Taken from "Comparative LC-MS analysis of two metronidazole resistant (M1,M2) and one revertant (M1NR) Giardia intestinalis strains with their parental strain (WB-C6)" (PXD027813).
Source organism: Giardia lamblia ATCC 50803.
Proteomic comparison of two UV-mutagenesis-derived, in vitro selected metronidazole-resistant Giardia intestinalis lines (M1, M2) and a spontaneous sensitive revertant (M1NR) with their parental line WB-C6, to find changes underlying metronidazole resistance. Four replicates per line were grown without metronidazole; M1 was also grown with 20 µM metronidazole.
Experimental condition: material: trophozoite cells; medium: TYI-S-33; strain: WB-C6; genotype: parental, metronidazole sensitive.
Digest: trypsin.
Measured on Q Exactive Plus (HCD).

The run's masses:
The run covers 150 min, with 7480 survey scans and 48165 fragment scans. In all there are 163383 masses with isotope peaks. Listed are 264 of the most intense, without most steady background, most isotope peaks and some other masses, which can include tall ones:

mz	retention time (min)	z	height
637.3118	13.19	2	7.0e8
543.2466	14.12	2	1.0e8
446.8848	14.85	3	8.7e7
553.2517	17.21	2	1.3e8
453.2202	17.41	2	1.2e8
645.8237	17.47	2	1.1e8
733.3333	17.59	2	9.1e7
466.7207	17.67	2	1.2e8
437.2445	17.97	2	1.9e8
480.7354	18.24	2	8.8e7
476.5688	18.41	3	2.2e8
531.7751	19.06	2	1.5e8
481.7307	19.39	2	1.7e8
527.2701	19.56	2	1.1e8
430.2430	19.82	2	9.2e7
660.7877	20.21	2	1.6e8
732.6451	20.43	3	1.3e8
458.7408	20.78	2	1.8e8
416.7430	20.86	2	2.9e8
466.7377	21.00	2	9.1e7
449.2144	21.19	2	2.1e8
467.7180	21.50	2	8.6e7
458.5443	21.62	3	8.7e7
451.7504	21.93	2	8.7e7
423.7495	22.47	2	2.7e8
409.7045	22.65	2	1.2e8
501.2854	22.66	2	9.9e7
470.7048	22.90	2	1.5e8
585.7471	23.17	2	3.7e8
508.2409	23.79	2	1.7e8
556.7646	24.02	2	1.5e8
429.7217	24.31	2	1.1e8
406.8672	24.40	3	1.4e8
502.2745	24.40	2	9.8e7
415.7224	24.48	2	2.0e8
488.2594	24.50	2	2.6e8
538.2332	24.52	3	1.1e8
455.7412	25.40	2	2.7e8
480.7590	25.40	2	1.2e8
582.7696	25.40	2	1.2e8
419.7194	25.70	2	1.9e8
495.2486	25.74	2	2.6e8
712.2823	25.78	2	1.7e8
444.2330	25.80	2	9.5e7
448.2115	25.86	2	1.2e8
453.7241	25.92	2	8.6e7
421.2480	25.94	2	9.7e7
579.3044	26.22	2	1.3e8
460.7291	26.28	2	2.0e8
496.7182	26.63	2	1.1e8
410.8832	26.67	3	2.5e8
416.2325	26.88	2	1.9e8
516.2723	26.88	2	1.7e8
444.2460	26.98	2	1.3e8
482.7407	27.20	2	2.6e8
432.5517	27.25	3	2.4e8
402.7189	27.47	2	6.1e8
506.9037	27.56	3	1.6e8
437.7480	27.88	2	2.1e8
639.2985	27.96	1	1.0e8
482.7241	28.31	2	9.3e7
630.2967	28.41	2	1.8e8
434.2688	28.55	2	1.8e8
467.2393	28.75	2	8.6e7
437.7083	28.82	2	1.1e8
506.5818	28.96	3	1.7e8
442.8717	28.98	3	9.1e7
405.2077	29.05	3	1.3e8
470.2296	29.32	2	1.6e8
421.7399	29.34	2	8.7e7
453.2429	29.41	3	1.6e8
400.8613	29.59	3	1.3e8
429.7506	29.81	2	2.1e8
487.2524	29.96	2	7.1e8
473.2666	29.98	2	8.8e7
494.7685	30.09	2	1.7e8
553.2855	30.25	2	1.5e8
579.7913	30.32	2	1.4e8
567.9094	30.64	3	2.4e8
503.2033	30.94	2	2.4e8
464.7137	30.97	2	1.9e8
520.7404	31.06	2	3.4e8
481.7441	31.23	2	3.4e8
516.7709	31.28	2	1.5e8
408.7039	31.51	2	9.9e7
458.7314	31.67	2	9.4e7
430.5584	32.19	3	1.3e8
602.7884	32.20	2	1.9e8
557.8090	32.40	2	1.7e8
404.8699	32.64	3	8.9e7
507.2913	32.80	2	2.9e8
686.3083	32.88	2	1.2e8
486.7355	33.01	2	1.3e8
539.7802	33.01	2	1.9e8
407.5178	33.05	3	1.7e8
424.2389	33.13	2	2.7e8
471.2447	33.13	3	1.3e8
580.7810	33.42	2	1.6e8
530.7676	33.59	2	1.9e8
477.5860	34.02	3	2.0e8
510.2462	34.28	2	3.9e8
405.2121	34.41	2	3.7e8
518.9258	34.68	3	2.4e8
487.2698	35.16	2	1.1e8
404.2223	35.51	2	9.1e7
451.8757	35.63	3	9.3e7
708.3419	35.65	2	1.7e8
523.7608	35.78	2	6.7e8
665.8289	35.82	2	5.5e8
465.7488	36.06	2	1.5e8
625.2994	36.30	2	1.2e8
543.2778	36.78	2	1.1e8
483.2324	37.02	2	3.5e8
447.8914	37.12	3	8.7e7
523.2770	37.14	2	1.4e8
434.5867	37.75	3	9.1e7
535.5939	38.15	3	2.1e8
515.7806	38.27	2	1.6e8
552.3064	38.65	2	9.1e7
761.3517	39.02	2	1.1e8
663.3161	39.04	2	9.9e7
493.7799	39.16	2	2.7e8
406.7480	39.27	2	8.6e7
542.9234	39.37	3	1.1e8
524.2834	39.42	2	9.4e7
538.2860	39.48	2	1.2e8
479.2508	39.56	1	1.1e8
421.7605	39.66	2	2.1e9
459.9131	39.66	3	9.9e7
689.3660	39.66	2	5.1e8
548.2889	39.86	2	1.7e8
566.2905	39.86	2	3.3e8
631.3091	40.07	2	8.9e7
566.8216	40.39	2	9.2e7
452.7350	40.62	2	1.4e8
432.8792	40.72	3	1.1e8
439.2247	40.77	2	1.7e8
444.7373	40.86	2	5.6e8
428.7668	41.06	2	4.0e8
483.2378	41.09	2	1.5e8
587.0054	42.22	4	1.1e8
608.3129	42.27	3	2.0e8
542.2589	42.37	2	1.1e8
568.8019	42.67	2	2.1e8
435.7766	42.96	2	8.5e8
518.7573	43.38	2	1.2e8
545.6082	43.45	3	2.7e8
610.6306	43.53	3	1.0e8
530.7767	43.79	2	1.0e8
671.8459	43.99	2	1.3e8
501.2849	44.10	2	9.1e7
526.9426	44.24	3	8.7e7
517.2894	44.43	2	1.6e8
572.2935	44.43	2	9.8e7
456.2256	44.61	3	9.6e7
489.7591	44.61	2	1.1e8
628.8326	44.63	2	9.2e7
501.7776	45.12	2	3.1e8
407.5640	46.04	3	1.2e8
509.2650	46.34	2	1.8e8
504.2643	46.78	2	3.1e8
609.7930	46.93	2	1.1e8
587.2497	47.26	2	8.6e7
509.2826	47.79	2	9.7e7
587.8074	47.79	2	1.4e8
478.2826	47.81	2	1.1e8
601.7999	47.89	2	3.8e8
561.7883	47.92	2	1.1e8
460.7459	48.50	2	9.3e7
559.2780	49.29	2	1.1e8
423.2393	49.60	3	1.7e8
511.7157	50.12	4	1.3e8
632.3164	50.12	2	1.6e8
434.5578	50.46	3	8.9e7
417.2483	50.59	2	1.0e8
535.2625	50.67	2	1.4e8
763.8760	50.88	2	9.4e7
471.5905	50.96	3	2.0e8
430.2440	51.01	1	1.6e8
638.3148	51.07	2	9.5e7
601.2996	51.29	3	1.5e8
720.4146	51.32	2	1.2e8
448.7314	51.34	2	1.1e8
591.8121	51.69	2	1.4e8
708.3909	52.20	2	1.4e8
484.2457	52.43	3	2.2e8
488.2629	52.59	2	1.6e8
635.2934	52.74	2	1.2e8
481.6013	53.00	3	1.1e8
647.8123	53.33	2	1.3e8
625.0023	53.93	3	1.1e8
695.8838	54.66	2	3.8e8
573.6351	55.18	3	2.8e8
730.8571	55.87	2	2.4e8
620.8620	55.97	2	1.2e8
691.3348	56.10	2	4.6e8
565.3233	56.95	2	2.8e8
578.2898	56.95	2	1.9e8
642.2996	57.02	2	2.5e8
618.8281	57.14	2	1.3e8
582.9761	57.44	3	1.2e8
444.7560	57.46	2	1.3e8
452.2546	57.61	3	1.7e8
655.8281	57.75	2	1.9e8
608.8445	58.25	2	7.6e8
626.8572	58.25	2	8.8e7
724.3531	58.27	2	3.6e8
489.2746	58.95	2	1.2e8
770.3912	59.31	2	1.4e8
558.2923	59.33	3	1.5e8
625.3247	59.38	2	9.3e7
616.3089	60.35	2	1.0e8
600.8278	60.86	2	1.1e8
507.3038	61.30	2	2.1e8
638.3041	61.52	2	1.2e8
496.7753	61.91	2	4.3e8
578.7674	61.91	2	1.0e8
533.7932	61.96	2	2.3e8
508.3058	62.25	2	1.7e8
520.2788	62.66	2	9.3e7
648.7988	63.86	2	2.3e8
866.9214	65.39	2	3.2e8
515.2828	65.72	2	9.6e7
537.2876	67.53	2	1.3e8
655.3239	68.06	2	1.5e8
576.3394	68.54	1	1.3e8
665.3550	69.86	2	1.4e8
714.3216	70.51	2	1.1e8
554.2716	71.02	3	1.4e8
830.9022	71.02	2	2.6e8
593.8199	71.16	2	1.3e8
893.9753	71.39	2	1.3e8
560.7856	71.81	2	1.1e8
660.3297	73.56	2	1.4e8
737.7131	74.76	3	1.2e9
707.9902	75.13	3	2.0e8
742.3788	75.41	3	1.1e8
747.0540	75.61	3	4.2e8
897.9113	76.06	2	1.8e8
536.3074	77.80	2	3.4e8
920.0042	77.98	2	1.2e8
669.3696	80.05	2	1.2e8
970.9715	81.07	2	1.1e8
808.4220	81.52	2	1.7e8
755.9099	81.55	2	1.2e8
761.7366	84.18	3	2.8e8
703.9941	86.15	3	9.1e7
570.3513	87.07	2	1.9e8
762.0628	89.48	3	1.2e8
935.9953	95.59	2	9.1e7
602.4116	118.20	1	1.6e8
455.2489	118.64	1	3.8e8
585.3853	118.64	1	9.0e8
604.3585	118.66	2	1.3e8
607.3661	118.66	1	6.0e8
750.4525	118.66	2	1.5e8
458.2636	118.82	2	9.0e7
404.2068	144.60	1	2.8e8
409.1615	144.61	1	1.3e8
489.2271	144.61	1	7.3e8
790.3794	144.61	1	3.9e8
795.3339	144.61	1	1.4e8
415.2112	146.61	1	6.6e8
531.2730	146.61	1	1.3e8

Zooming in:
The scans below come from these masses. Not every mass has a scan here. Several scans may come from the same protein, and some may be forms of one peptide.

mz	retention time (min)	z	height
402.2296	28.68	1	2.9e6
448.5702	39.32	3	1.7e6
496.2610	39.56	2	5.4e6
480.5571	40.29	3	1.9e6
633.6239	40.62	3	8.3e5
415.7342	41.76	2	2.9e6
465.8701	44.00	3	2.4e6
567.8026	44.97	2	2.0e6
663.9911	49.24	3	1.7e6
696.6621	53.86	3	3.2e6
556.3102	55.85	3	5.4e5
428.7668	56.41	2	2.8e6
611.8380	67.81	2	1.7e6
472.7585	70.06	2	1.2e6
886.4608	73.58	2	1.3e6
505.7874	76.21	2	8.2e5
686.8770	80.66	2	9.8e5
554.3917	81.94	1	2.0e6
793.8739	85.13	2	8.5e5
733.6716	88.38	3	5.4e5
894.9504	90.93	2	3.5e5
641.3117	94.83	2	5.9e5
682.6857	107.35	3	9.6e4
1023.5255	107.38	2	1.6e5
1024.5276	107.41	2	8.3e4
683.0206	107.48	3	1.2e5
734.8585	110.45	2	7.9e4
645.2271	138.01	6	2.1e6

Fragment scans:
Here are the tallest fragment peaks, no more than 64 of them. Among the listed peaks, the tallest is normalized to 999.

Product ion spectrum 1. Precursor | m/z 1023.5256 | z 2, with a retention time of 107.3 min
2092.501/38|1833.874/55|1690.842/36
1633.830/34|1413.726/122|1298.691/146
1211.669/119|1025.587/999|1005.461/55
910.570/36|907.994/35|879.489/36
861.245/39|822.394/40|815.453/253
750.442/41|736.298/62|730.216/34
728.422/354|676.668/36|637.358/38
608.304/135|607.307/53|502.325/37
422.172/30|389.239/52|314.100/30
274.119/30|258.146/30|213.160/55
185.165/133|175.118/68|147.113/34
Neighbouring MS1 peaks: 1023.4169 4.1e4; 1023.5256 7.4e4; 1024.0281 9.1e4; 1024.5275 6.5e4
Peak identities: 147.11 y1 | 389.24 y3 | 502.33 y4 | 728.42 y6 | 815.45 y7 | 1025.59 y9 | 1211.67 y10 | 1298.69 y11 | 1413.73 y12 | 1833.87 y16 | 213.16 b2 | 258.15 y2-18 | 185.17 a2 | 274.12 internal SW | 637.36 internal PLSPEL
Ranking:
1) LVGSFEDSWPLSPELLEK (prob. 0.99)
Source protein: CYRIA/CYRIB Rac1 binding domain-containing protein (GL50803_0032399, A0A644EZM8)

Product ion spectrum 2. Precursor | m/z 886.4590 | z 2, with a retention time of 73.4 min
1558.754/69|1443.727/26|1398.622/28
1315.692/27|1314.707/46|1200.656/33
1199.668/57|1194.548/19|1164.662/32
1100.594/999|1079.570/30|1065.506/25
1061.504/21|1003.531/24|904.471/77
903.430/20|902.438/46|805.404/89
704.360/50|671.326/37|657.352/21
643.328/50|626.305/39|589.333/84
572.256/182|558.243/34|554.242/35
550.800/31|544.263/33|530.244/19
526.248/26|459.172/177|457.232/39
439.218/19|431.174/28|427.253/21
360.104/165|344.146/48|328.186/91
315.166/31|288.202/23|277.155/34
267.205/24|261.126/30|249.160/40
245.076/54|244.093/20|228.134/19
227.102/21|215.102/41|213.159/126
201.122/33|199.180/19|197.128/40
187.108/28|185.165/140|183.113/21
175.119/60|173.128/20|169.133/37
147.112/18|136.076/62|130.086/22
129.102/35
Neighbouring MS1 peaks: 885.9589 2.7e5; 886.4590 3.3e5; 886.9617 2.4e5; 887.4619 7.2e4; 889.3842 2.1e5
Peak identities: 175.12 y1 | 589.33 y5 | 704.36 y6 | 805.40 y7 | 904.47 y8 | 1003.53 y9 | 1100.59 y10 | 550.80 y10(2+) | 1199.67 y11 | 1314.71 y12 | 1443.73 y13 | 1558.75 y14 | 213.16 b2 | 328.19 b3 | 457.23 b4 | 572.26 b5 | 671.33 b6 | 439.22 b4-18 | 554.24 b5-18 | 185.17 a2 | 544.26 a5 | 643.33 a6 | 169.13 internal VP-28 | 173.13 internal VT-28 | 183.11 internal VT-18 | 187.11 internal VD-28 | 197.13 internal VP | 201.12 internal VT | 215.10 internal VD | 245.08 internal DE | 344.15 internal VDE | 360.10 internal DED | 459.17 internal VDED
Ranking:
1) LVDEDVPVVTDTALER isolated at M+1 (prob. 0.99)
Source protein: Regulator of nonsense transcripts 1-like protein (GL50803_0013452, E2RTN1)

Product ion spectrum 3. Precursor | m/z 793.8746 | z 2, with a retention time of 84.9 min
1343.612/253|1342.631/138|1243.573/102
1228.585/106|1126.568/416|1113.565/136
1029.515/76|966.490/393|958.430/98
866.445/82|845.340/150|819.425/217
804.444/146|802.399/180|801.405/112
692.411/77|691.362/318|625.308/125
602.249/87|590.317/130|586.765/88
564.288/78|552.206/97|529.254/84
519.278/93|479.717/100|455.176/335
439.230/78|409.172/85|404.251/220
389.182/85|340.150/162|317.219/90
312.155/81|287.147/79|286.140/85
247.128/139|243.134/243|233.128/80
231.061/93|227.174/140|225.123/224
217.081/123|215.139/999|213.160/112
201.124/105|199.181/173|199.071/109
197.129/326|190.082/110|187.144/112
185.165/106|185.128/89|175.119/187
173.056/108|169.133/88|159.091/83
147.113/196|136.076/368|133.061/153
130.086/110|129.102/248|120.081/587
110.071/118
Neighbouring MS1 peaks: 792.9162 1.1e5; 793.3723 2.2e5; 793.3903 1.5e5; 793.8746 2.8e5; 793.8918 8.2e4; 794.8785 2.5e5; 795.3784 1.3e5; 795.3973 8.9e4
Peak identities: 147.11 y1 | 317.22 y3 | 404.25 y4 | 519.28 y5 | 590.32 y6 | 691.36 y7 | 819.43 y8 | 966.49 y9 | 1113.57 y10 | 1228.59 y11 | 1343.61 y12 | 243.13 b2 | 129.10 y1-18 | 130.09 y1-17 | 801.41 y8-18 | 802.40 y8-17 | 225.12 b2-18 | 340.15 b3-18 | 455.18 b4-18 | 602.25 b5-18 | 215.14 a2 | 231.06 internal DD | 120.08 imm F
Ranking:
1) EIDDFFQTADSGLK isolated at M+1 (prob. 0.99)
Source protein: CYRIA/CYRIB Rac1 binding domain-containing protein (GL50803_0032399, A0A644EZM8)

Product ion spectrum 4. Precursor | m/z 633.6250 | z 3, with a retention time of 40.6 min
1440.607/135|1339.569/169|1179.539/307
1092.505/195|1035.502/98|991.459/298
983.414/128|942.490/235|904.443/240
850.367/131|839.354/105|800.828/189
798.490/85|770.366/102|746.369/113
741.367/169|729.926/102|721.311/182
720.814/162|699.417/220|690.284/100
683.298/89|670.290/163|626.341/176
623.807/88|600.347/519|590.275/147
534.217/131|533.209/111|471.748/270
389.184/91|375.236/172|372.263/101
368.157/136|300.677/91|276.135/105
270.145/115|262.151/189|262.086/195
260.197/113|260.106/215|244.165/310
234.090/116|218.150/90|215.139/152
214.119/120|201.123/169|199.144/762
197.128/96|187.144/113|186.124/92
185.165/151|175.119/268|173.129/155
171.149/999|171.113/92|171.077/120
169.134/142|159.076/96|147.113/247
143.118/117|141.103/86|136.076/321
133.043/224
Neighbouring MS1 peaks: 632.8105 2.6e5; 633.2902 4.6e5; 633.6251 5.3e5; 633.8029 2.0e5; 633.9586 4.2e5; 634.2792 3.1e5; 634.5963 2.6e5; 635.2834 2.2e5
Peak identities: 175.12 y1 | 262.15 y2 | 375.24 y3 | 626.34 y5 | 741.37 y6 | 991.46 y8 | 1092.51 y9 | 1179.54 y10 | 590.28 y10(2+) | 1339.57 y11 | 670.29 y11(2+) | 1440.61 y12 | 720.81 y12(2+) | 800.83 y13(2+) | 850.37 y14(2+) | 199.14 b2 | 171.15 a2 | 173.13 internal LS-28 | 201.12 internal LS | 234.09 internal C[Carbamidomethyl]T-28 | 260.11 internal VC[Carbamidomethyl] | 262.09 internal C[Carbamidomethyl]T | 133.04 imm C(cam) | 136.08 imm Y | 721.31 y12(2+)+i
Ranking:
1) VVVC[Carbamidomethyl]TC[Carbamidomethyl]STSYDNHLSR isolated at M+1 (prob. 0.99)
Source protein: Regulator of nonsense transcripts 1-like protein (GL50803_0013452, E2RTN1)

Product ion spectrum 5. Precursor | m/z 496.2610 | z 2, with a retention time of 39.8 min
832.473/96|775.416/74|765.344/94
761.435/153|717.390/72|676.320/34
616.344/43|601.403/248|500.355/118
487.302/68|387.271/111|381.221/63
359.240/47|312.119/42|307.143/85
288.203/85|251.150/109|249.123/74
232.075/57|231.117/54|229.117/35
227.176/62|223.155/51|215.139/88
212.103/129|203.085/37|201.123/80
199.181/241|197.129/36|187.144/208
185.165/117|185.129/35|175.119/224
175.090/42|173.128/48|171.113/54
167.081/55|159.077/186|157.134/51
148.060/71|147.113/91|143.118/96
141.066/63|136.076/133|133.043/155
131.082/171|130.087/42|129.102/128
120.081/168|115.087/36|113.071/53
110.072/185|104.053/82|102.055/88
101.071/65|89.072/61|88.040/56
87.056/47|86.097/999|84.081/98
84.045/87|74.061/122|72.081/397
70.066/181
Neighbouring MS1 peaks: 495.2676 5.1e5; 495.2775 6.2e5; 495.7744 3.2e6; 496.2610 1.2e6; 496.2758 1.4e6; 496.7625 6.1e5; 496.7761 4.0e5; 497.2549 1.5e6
Peak identities: 147.11 y1 | 307.14 y2 | 765.34 y6 | 227.18 b2 | 129.10 y1-18 | 130.09 y1-17 | 199.18 a2 | 74.06 imm T | 84.05 imm E-18 | 84.08 imm K-17 | 86.10 imm L/I | 88.04 imm D | 102.06 imm E | 133.04 imm C(cam)
Ranking:
1) LITEIDC[Carbamidomethyl]K (prob. 0.30)
Source protein: Ankyrin repeat protein 1 (GL50803_0013360, A8B553), if the peptide is right

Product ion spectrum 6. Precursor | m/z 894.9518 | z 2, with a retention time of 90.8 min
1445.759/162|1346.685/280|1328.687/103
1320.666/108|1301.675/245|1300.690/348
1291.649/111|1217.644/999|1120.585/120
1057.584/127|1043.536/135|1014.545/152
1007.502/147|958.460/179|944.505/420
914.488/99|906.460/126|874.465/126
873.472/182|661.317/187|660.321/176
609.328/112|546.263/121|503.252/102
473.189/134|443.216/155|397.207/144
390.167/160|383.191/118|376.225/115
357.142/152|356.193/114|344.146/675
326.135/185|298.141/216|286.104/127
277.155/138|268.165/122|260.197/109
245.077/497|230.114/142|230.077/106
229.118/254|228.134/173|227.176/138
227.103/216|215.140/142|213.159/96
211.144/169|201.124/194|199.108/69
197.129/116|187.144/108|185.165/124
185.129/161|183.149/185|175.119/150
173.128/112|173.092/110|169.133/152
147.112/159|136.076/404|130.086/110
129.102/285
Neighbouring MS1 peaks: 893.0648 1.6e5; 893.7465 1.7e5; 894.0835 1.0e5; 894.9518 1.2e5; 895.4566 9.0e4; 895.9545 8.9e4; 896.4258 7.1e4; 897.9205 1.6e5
Peak identities: 147.11 y1 | 260.20 y2 | 906.46 y8 | 1007.50 y9 | 1120.59 y10 | 1217.64 y11 | 609.33 y11(2+) | 1346.69 y12 | 1445.76 y13 | 245.08 b2 | 344.15 b3 | 443.22 b4 | 129.10 y1-18 | 130.09 y1-17 | 1328.69 y12-18 | 326.14 b3-18
Ranking:
1) EDVVEPLTSEMAIDLK (prob. 0.99)
Source protein: Regulator of nonsense transcripts 1-like protein (GL50803_0013452, E2RTN1)

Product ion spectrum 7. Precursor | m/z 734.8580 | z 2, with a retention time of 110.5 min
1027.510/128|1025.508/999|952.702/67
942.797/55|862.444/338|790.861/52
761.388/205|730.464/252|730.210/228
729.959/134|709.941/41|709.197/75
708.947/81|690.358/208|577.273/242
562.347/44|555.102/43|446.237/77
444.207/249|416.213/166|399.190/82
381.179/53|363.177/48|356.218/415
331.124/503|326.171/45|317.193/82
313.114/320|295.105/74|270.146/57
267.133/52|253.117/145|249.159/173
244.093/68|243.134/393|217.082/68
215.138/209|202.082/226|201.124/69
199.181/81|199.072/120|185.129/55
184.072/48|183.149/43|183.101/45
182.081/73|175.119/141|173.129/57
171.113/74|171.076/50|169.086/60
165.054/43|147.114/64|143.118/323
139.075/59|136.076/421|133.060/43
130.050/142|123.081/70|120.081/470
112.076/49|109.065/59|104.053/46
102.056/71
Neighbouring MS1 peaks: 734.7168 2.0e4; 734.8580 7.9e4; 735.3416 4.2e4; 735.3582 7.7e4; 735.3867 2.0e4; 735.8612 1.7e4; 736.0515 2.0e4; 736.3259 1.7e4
Peak identities: 175.12 y1 | 317.19 y3 | 446.24 y4 | 577.27 y5 | 690.36 y6 | 761.39 y7 | 862.44 y8 | 1025.51 y9 | 130.05 b1 | 217.08 b2 | 331.12 b3 | 444.21 b4 | 199.07 b2-18 | 313.11 b3-18 | 102.06 a1 | 416.21 a4 | 184.07 internal SN-18 | 185.13 internal AL | 202.08 internal SN | 104.05 imm M | 136.08 imm Y
Ranking:
1) [Acetyl]-SSNIYTALMEAAR (prob. 0.99)
Source protein: Ankyrin repeat protein 1 (GL50803_0013360, A8B553)

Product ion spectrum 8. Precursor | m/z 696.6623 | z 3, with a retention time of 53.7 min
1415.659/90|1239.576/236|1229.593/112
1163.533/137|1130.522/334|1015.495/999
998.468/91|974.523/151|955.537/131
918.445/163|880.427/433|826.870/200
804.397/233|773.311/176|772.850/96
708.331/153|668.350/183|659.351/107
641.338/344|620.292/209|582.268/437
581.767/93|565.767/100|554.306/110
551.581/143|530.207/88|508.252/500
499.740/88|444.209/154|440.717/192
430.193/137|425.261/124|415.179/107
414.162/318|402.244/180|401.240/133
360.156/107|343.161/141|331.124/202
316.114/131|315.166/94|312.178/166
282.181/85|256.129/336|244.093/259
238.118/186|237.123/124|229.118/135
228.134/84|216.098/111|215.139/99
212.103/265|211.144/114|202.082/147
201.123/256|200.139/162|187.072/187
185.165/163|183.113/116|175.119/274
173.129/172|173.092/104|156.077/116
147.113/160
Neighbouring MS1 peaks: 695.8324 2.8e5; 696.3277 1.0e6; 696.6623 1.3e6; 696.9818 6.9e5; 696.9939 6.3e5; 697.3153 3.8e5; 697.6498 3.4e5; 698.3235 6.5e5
Peak identities: 175.12 y1 | 312.18 y2 | 425.26 y3 | 554.31 y4 | 641.34 y5 | 804.40 y6 | 918.45 y7 | 1015.50 y8 | 508.25 y8(2+) | 1130.52 y9 | 565.77 y9(2+) | 1229.59 y10 | 1415.66 y12 | 708.33 y12(2+) | 772.85 y13(2+) | 201.12 b2 | 315.17 b3 | 444.21 b4 | 998.47 y8-17 | 499.74 y8-17(2+) | 183.11 b2-18 | 173.13 a2 | 316.11 internal EGE | 331.12 internal SNE | 343.16 internal NEV | 415.18 internal EVEG | 430.19 internal SNEV
Ranking:
1) ISNEVEGEVDPNYSEIHR isolated at M+1 (prob. 0.99)
Source protein: Uncharacterized protein (GL50803_0014704, A8B666)

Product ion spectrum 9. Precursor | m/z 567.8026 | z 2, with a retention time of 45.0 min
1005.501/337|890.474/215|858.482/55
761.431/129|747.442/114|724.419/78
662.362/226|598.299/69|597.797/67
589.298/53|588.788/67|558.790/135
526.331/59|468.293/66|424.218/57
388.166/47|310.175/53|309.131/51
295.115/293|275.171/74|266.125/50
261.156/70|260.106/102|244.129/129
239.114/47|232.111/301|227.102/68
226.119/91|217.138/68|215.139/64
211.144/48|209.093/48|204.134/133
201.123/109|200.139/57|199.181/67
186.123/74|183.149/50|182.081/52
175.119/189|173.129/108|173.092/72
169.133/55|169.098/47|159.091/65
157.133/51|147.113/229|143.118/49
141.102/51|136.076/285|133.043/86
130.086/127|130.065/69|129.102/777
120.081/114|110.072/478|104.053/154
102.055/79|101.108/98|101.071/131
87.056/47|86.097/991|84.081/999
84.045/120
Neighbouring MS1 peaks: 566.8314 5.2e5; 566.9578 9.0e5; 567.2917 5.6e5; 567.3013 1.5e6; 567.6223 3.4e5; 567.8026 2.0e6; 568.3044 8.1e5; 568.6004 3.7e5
Peak identities: 147.11 y1 | 261.16 y2 | 424.22 y3 | 747.44 y6 | 260.11 b2 | 388.17 b3 | 598.30 b5 | 129.10 y1-18 | 130.09 y1-17 | 244.13 y2-17 | 858.48 y7-17 | 133.04 a1 | 232.11 a2 | 558.79 precursor-18(2+) | 84.05 imm Q-17 | 84.08 imm K-17 | 86.10 imm L/I | 87.06 imm N | 101.07 imm Q | 101.11 imm K | 136.08 imm Y
Ranking:
1) C[Carbamidomethyl]VQPLLYNK (prob. 0.90)
Source protein: Uncharacterized protein (GL50803_0014704, A8B666)
Probably co-isolated: KDEVSTWIR (2+), giving 175.12 y1 | 662.36 y5 | 761.43 y6 | 890.47 y7 | 1005.50 y8

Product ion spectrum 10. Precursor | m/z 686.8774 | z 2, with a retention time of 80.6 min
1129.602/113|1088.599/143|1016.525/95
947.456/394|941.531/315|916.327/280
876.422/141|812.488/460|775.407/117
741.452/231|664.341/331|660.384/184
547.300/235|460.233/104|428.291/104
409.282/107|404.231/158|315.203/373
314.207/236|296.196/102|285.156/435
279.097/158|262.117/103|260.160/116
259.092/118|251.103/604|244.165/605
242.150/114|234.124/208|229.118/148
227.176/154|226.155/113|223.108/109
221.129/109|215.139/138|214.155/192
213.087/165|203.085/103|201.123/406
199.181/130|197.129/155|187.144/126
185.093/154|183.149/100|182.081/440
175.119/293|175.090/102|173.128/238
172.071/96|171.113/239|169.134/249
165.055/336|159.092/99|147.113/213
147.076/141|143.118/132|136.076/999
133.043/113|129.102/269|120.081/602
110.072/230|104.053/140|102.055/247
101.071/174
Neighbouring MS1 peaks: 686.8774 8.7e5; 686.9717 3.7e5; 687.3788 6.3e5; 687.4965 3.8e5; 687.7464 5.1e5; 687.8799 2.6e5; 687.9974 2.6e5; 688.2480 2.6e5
Peak identities: 147.11 y1 | 244.17 y2 | 315.20 y3 | 428.29 y4 | 741.45 y7 | 812.49 y8 | 941.53 y9 | 1088.60 y10 | 171.11 b2 | 285.16 b3 | 129.10 y1-18 | 226.16 y2-18 | 143.12 a2 | 102.06 imm E | 120.08 imm F
Ranking:
1) LGNFEAAELLAPK (prob. 0.99)
Source protein: Ankyrin repeat protein 1 (GL50803_0013360, A8B553)

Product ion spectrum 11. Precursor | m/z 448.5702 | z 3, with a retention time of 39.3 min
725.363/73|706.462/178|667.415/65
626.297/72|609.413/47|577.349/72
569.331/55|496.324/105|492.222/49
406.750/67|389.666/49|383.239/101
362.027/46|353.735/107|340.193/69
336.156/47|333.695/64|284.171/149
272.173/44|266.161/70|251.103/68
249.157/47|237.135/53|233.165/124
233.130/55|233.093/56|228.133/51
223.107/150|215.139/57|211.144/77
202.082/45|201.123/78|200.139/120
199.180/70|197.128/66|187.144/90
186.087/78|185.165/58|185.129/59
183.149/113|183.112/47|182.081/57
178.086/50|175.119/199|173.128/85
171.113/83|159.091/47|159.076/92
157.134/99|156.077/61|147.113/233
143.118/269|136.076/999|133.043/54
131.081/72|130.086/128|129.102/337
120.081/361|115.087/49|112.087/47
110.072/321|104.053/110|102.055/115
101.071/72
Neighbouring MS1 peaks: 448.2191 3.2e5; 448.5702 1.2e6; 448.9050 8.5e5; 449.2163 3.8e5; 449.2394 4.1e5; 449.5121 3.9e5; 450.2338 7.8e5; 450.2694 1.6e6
Peak identities: 147.11 y1 | 284.17 y2 | 383.24 y3 | 496.32 y4 | 609.41 y5 | 706.46 y6 | 353.74 y6(2+) | 251.10 b2 | 129.10 y1-18 | 130.09 y1-17 | 266.16 y2-18 | 233.09 b2-18 | 223.11 a2 | 110.07 imm H | 136.08 imm Y
Ranking:
1) YSANSDPLIVHK (prob. 0.99)
Source protein: Regulator of nonsense transcripts 1-like protein (GL50803_0013452, E2RTN1)

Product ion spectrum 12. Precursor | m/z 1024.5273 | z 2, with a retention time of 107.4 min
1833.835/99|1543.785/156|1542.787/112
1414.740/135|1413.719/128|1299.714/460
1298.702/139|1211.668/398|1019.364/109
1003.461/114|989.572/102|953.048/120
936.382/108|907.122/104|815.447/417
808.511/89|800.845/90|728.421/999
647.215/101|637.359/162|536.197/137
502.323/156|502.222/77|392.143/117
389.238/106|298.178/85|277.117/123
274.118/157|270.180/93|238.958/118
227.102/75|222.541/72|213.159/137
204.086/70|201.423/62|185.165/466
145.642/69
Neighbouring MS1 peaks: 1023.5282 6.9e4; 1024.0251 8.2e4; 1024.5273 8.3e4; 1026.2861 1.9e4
Peak identities: 389.24 y3 | 502.32 y4 | 728.42 y6 | 815.45 y7 | 1211.67 y10 | 1298.70 y11 | 1413.72 y12 | 1542.79 y13 | 213.16 b2 | 270.18 b3 | 1003.46 b9-18 | 185.17 a2 | 227.10 internal PE | 274.12 internal SW | 277.12 internal FE | 298.18 internal PLS | 392.14 internal FED | 637.36 internal PLSPEL | 1299.71 y11+i | 1543.79 y13+i
Ranking:
1) LVGSFEDSWPLSPELLEK isolated at M+2 (prob. 0.98)
Source protein: CYRIA/CYRIB Rac1 binding domain-containing protein (GL50803_0032399, A0A644EZM8)

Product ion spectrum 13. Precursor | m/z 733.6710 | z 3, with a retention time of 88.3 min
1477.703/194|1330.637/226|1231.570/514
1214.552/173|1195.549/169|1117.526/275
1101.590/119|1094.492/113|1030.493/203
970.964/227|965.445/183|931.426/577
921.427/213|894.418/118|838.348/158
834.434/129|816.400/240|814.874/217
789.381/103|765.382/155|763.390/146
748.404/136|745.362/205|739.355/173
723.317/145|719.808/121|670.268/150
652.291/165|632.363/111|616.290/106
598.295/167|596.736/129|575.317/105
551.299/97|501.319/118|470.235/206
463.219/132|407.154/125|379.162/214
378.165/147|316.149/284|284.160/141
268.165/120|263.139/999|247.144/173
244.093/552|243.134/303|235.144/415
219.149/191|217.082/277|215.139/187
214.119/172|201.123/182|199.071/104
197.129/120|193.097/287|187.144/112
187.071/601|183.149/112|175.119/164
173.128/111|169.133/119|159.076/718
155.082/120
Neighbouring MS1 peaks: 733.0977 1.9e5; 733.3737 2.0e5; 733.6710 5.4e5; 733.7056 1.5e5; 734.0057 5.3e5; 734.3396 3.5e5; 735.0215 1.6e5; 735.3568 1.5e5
Peak identities: 470.24 y4 | 598.30 y5 | 745.36 y6 | 816.40 y7 | 931.43 y8 | 1030.49 y9 | 1117.53 y10 | 1231.57 y11 | 616.29 y11(2+) | 1330.64 y12 | 1477.70 y13 | 739.36 y13(2+) | 187.07 b2 | 244.09 b3 | 407.15 b4 | 1214.55 y11-17 | 159.08 a2 | 379.16 a4 | 316.15 internal SEV | 463.22 internal SEVF
Ranking:
1) DAGYSEVFVNSVDAFQGHEK (prob. 0.99)
Source protein: Regulator of nonsense transcripts 1-like protein (GL50803_0013452, E2RTN1)

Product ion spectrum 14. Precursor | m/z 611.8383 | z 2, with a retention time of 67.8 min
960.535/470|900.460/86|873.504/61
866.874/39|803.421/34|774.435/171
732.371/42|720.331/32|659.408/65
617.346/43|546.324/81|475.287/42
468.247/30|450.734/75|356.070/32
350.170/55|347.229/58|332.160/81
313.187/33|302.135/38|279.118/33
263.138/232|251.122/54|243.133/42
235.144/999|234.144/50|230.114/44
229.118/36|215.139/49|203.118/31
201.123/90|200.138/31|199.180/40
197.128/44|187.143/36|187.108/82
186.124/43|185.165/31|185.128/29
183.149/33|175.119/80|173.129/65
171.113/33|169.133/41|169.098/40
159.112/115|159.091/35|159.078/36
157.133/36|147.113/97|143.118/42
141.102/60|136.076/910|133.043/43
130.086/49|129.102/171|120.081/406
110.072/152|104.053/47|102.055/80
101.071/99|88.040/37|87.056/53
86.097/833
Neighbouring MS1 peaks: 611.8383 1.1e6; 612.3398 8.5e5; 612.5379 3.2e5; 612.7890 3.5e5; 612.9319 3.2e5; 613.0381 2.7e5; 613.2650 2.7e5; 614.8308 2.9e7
Peak identities: 147.11 y1 | 234.14 y2 | 347.23 y3 | 475.29 y4 | 546.32 y5 | 659.41 y6 | 774.44 y7 | 873.50 y8 | 960.54 y9 | 263.14 b2 | 350.17 b3 | 129.10 y1-18 | 130.09 y1-17 | 332.16 b3-18 | 235.14 a2 | 157.13 internal LA-28 | 159.11 internal VS-28 | 169.10 internal VS-18 | 173.13 internal LS-28 | 185.13 internal LA | 187.11 internal VS | 201.12 internal LS | 229.12 internal DL | 302.14 internal SVD | 313.19 internal LAQ | 86.10 imm L/I | 88.04 imm D | 101.07 imm Q | 136.08 imm Y
Ranking:
1) YVSVDLAQLSK (prob. 0.99)
Source protein: Uncharacterized protein (GL50803_0014704, A8B666)

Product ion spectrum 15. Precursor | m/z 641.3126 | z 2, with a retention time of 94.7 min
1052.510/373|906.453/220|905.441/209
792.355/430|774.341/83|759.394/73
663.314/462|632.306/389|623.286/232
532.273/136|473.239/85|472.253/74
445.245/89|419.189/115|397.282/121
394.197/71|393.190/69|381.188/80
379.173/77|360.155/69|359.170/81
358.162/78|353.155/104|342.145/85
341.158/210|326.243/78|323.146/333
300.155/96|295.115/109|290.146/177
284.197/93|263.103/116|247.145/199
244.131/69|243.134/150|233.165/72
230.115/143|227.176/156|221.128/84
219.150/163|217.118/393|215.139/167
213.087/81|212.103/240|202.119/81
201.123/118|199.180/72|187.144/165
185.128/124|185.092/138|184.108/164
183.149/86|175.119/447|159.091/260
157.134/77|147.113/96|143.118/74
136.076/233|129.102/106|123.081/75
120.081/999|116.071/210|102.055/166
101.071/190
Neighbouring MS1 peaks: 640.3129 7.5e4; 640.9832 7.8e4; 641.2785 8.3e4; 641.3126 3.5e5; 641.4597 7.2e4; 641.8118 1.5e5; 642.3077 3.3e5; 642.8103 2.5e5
Peak identities: 175.12 y1 | 290.15 y2 | 419.19 y3 | 532.27 y4 | 663.31 y5 | 792.36 y6 | 905.44 y7 | 1052.51 y8 | 230.12 b2 | 774.34 y6-18 | 212.10 b2-18 | 213.09 b2-17 | 359.17 b3-18 | 360.16 b3-17 | 472.25 b4-18 | 473.24 b4-17 | 101.07 a1 | 202.12 a2 | 632.31 precursor-18(2+) | 215.14 internal LE-28 | 243.13 internal LE | 358.16 internal IED | 102.06 imm E | 120.08 imm F
Ranking:
1) QTFLEMIEDR (prob. 0.99)
Source protein: Regulator of nonsense transcripts 1-like protein (GL50803_0013452, E2RTN1)

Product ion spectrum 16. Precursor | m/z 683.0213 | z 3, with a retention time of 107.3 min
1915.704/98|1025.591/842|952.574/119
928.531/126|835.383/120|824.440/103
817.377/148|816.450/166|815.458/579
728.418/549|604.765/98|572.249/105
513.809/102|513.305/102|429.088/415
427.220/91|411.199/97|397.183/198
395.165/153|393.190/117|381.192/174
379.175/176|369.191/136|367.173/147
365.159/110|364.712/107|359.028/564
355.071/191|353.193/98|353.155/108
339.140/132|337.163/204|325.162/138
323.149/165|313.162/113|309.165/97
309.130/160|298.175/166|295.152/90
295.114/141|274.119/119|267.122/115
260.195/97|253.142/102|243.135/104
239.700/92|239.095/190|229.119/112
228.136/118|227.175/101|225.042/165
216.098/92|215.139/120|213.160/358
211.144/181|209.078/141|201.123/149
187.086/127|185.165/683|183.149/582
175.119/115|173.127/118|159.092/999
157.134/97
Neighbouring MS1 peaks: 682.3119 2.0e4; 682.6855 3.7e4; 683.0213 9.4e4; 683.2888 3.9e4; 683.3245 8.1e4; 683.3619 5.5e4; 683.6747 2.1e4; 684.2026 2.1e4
Peak identities: 728.42 y6 | 364.71 y6(2+) | 815.46 y7 | 928.53 y8 | 1025.59 y9 | 513.31 y9(2+) | 213.16 b2 | 835.38 b8 | 817.38 b8-18 | 185.17 a2 | 298.18 internal PLS | 427.22 internal LSPE | 159.09 imm W | 513.81 y9(2+)+i
Ranking:
1) LVGSFEDSWPLSPELLEK isolated at M+1 (prob. 0.90)
Source protein: CYRIA/CYRIB Rac1 binding domain-containing protein (GL50803_0032399, A0A644EZM8)

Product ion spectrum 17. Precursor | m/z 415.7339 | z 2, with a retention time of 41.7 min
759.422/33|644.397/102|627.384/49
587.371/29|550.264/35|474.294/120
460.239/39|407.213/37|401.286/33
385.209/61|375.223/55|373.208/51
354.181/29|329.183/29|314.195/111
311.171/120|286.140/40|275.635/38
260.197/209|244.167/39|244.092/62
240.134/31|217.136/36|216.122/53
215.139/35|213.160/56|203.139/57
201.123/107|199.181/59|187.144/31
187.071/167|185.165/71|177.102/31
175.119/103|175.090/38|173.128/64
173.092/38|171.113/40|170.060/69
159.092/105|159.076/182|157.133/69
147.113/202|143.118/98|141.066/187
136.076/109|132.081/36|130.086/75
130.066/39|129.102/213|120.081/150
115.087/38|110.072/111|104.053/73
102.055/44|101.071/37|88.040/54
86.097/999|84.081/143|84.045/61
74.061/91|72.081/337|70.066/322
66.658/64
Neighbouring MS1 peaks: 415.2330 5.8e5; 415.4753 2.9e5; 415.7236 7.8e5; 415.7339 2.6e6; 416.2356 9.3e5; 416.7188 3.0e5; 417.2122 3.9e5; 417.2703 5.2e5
Peak identities: 147.11 y1 | 260.20 y2 | 375.22 y3 | 474.29 y4 | 587.37 y5 | 644.40 y6 | 759.42 y7 | 187.07 b2 | 244.09 b3 | 129.10 y1-18 | 130.09 y1-17 | 159.08 a2 | 143.12 internal GL-28 | 171.11 internal GL | 185.17 internal LV-28 | 213.16 internal LV | 286.14 internal DGL | 385.21 internal DGLV | 72.08 imm V | 84.08 imm K-17 | 86.10 imm L/I | 88.04 imm D
Ranking:
1) ADGLVDIK (prob. 0.99)
Source protein: Ankyrin repeat protein 1 (GL50803_0013360, A8B553)

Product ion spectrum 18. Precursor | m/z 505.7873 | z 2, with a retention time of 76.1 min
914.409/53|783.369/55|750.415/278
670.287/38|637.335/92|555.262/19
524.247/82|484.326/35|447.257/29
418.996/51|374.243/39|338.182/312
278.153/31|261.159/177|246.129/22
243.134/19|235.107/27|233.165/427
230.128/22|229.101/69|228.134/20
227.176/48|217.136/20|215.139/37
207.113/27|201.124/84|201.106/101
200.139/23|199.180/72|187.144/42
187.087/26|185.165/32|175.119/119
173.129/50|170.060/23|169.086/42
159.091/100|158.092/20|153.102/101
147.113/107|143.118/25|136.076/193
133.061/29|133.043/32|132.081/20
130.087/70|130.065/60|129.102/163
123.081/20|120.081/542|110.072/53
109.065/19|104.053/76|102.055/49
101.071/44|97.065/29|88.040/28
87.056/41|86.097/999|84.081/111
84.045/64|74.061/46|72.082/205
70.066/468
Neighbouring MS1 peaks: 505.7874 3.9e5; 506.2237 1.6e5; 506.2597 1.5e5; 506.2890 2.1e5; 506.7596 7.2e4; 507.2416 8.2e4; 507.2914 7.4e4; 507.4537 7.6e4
Peak identities: 175.12 y1 | 338.18 y2 | 524.25 y4 | 637.34 y5 | 750.42 y6 | 261.16 b2 | 374.24 b3 | 158.09 y1-17 | 233.17 a2 | 199.18 internal IL-28 | 227.18 internal IL | 86.10 imm L/I | 88.04 imm D | 120.08 imm F | 136.08 imm Y
Ranking:
1) FILLADYR (prob. 0.98)
Source protein: Regulator of nonsense transcripts 1-like protein (GL50803_0013452, E2RTN1)

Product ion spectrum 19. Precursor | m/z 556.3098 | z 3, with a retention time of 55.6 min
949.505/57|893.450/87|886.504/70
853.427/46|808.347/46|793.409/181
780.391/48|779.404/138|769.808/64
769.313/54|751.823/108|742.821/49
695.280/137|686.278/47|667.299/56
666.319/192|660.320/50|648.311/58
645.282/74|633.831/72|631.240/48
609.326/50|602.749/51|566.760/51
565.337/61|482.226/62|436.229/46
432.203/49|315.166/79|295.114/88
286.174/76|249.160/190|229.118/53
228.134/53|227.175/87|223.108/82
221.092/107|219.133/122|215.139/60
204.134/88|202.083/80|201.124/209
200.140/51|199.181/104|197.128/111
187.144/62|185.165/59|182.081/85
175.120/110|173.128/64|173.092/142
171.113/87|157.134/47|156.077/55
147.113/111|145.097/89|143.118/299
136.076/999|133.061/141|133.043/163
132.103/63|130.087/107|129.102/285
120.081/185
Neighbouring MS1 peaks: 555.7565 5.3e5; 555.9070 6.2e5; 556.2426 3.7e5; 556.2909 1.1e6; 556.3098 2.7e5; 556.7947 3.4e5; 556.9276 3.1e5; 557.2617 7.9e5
Peak identities: 175.12 y1 | 853.43 y8 | 633.83 y12(2+) | 173.09 b2 | 286.17 b3 | 145.10 a2
Ranking:
1) TALITAIQNGHAEVAR isolated at M+2 (prob. 0.55)
Source protein: Ankyrin repeat protein 1 (GL50803_0013360, A8B553), if the peptide is right

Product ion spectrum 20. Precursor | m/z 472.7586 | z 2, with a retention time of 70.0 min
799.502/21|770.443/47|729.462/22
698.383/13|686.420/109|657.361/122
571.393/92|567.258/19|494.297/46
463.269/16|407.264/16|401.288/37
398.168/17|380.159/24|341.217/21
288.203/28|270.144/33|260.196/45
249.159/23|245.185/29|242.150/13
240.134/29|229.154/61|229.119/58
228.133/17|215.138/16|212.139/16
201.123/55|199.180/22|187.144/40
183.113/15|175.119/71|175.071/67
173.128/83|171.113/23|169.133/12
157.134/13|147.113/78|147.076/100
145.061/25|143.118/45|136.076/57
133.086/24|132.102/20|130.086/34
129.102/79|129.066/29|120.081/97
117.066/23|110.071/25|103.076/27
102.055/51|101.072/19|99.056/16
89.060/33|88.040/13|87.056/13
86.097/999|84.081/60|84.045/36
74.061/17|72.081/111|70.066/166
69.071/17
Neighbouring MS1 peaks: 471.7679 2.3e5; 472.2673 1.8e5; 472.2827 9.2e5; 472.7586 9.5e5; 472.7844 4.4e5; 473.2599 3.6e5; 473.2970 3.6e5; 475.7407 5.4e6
Peak identities: 147.11 y1 | 260.20 y2 | 407.26 y3 | 494.30 y4 | 657.36 y5 | 770.44 y6 | 175.07 b2 | 129.10 y1-18 | 130.09 y1-17 | 270.14 b3-18 | 147.08 a2 | 173.13 internal SI-28 | 183.11 internal SI-18 | 201.12 internal SI | 380.16 internal YSF-18 | 398.17 internal YSF | 84.08 imm K-17 | 86.10 imm L/I | 120.08 imm F | 136.08 imm Y
Ranking:
1) SSIYSFLK (prob. 0.99)
Source protein: Uncharacterized protein (GL50803_0014704, A8B666)
Probably co-isolated: GSLDGLILR (2+), giving 145.06 b2 | 175.12 y1 | 288.20 y2 | 401.29 y3 | 571.39 y5 | 686.42 y6 | 799.50 y7

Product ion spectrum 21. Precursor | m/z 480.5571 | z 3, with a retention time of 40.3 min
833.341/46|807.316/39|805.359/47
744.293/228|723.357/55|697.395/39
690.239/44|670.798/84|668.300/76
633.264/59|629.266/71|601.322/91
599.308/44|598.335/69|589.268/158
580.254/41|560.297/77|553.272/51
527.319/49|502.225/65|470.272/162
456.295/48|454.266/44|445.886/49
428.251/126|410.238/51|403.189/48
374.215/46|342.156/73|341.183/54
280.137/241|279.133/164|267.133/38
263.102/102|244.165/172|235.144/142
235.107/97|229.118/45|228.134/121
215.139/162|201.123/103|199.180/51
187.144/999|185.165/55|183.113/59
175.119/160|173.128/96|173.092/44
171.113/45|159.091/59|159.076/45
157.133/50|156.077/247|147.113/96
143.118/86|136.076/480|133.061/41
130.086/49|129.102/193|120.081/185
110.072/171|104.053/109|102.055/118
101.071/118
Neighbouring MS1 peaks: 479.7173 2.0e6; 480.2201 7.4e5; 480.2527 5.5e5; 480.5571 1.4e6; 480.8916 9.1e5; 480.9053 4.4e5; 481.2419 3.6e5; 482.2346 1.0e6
Peak identities: 175.12 y1 | 553.27 y5 | 668.30 y6 | 805.36 y7 | 589.27 y11(2+) | 670.80 y12(2+) | 580.25 y11-18(2+) | 235.14 a2 | 110.07 imm H | 120.08 imm F | 136.08 imm Y
Ranking:
1) VYGSLDHDSGSFR (prob. 0.99)
Source protein: Regulator of nonsense transcripts 1-like protein (GL50803_0013452, E2RTN1)

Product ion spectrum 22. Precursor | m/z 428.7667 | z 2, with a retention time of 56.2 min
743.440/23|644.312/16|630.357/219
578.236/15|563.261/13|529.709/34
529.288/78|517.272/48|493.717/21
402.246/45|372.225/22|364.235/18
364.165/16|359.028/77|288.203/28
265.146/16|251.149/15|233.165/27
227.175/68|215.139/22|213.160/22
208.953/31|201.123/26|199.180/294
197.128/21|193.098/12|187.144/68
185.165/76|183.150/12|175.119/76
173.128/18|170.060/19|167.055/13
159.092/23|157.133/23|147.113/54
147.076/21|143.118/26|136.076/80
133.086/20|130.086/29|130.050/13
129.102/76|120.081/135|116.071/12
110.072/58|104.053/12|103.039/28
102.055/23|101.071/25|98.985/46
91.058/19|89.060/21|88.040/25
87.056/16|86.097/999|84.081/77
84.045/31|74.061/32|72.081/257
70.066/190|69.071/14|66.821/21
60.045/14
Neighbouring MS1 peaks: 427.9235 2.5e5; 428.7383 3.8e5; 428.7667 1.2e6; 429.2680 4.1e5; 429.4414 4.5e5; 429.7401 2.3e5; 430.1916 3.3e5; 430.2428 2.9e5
Peak identities: 175.12 y1 | 288.20 y2 | 402.25 y3 | 517.27 y4 | 630.36 y5 | 743.44 y6 | 372.23 y6(2+) | 227.18 b2 | 199.18 a2 | 86.10 imm L/I | 87.06 imm N | 88.04 imm D
Ranking:
1) LILDNIR (prob. 0.99)
Source protein: Uncharacterized protein (GL50803_0014704, A8B666)

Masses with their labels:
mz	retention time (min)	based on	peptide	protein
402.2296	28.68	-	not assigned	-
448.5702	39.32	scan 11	YSANSDPLIVHK	Regulator of nonsense transcripts 1-like protein (E2RTN1)
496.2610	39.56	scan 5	LITEIDC[Carbamidomethyl]K (only a guess)	Ankyrin repeat protein 1 (A8B553), if the peptide is right
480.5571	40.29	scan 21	VYGSLDHDSGSFR	Regulator of nonsense transcripts 1-like protein (E2RTN1)
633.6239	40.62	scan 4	VVVC[Carbamidomethyl]TC[Carbamidomethyl]STSYDNHLSR isolated at M+1	Regulator of nonsense transcripts 1-like protein (E2RTN1)
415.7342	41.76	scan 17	ADGLVDIK	Ankyrin repeat protein 1 (A8B553)
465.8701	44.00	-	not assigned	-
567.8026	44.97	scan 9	C[Carbamidomethyl]VQPLLYNK	Uncharacterized protein (A8B666)
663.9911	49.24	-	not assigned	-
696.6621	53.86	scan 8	ISNEVEGEVDPNYSEIHR isolated at M+1	Uncharacterized protein (A8B666)
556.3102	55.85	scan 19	TALITAIQNGHAEVAR isolated at M+2 (uncertain)	Ankyrin repeat protein 1 (A8B553), if the peptide is right
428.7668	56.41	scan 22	LILDNIR	Uncharacterized protein (A8B666)
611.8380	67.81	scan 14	YVSVDLAQLSK	Uncharacterized protein (A8B666)
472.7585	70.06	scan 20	SSIYSFLK	Uncharacterized protein (A8B666)
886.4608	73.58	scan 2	LVDEDVPVVTDTALER isolated at M+1	Regulator of nonsense transcripts 1-like protein (E2RTN1)
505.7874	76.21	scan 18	FILLADYR	Regulator of nonsense transcripts 1-like protein (E2RTN1)
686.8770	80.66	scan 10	LGNFEAAELLAPK	Ankyrin repeat protein 1 (A8B553)
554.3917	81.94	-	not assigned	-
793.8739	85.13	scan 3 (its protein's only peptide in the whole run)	EIDDFFQTADSGLK isolated at M+1	CYRIA/CYRIB Rac1 binding domain-containing protein (A0A644EZM8) (rests on one peptide)
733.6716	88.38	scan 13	DAGYSEVFVNSVDAFQGHEK	Regulator of nonsense transcripts 1-like protein (E2RTN1)
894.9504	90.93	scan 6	EDVVEPLTSEMAIDLK	Regulator of nonsense transcripts 1-like protein (E2RTN1)
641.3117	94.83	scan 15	QTFLEMIEDR	Regulator of nonsense transcripts 1-like protein (E2RTN1)
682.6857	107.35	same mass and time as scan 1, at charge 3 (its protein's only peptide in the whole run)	LVGSFEDSWPLSPELLEK	CYRIA/CYRIB Rac1 binding domain-containing protein (A0A644EZM8) (rests on one peptide)
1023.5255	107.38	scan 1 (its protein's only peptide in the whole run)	LVGSFEDSWPLSPELLEK	CYRIA/CYRIB Rac1 binding domain-containing protein (A0A644EZM8) (rests on one peptide)
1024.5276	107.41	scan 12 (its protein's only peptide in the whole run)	LVGSFEDSWPLSPELLEK isolated at M+2	CYRIA/CYRIB Rac1 binding domain-containing protein (A0A644EZM8) (rests on one peptide)
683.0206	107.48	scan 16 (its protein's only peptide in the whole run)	LVGSFEDSWPLSPELLEK isolated at M+1	CYRIA/CYRIB Rac1 binding domain-containing protein (A0A644EZM8) (rests on one peptide)
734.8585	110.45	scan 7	[Acetyl]-SSNIYTALMEAAR	Ankyrin repeat protein 1 (A8B553)
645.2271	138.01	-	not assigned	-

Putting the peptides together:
- Scans 1, 3, 12 and 16: 2 peptides of CYRIA/CYRIB Rac1 binding domain-containing protein (GL50803_0032399, A0A644EZM8). These scans cover residues 21-38 and 48-61 of its 388 residues.
- Scans 2, 4, 6, 11, 13, 15, 18 and 21: 8 peptides of Regulator of nonsense transcripts 1-like protein (GL50803_0013452, E2RTN1). These scans cover residues 197-206, 217-232, 478-493, 583-590, 633-644, 842-854, 998-1013 and 1200-1219 of its 1304 residues.
- Scans 7, 10 and 17: 3 peptides of Ankyrin repeat protein 1 (GL50803_0013360, A8B553). These scans cover residues 2-14, 201-213 and 436-443 of its 486 residues. Scans 5 and 19 may belong here too.
- Scans 8, 9, 14, 20 and 22: 5 peptides of Uncharacterized protein (GL50803_0014704, A8B666). These scans cover residues 134-140, 518-526, 860-870, 952-959 and 961-978 of its 995 residues.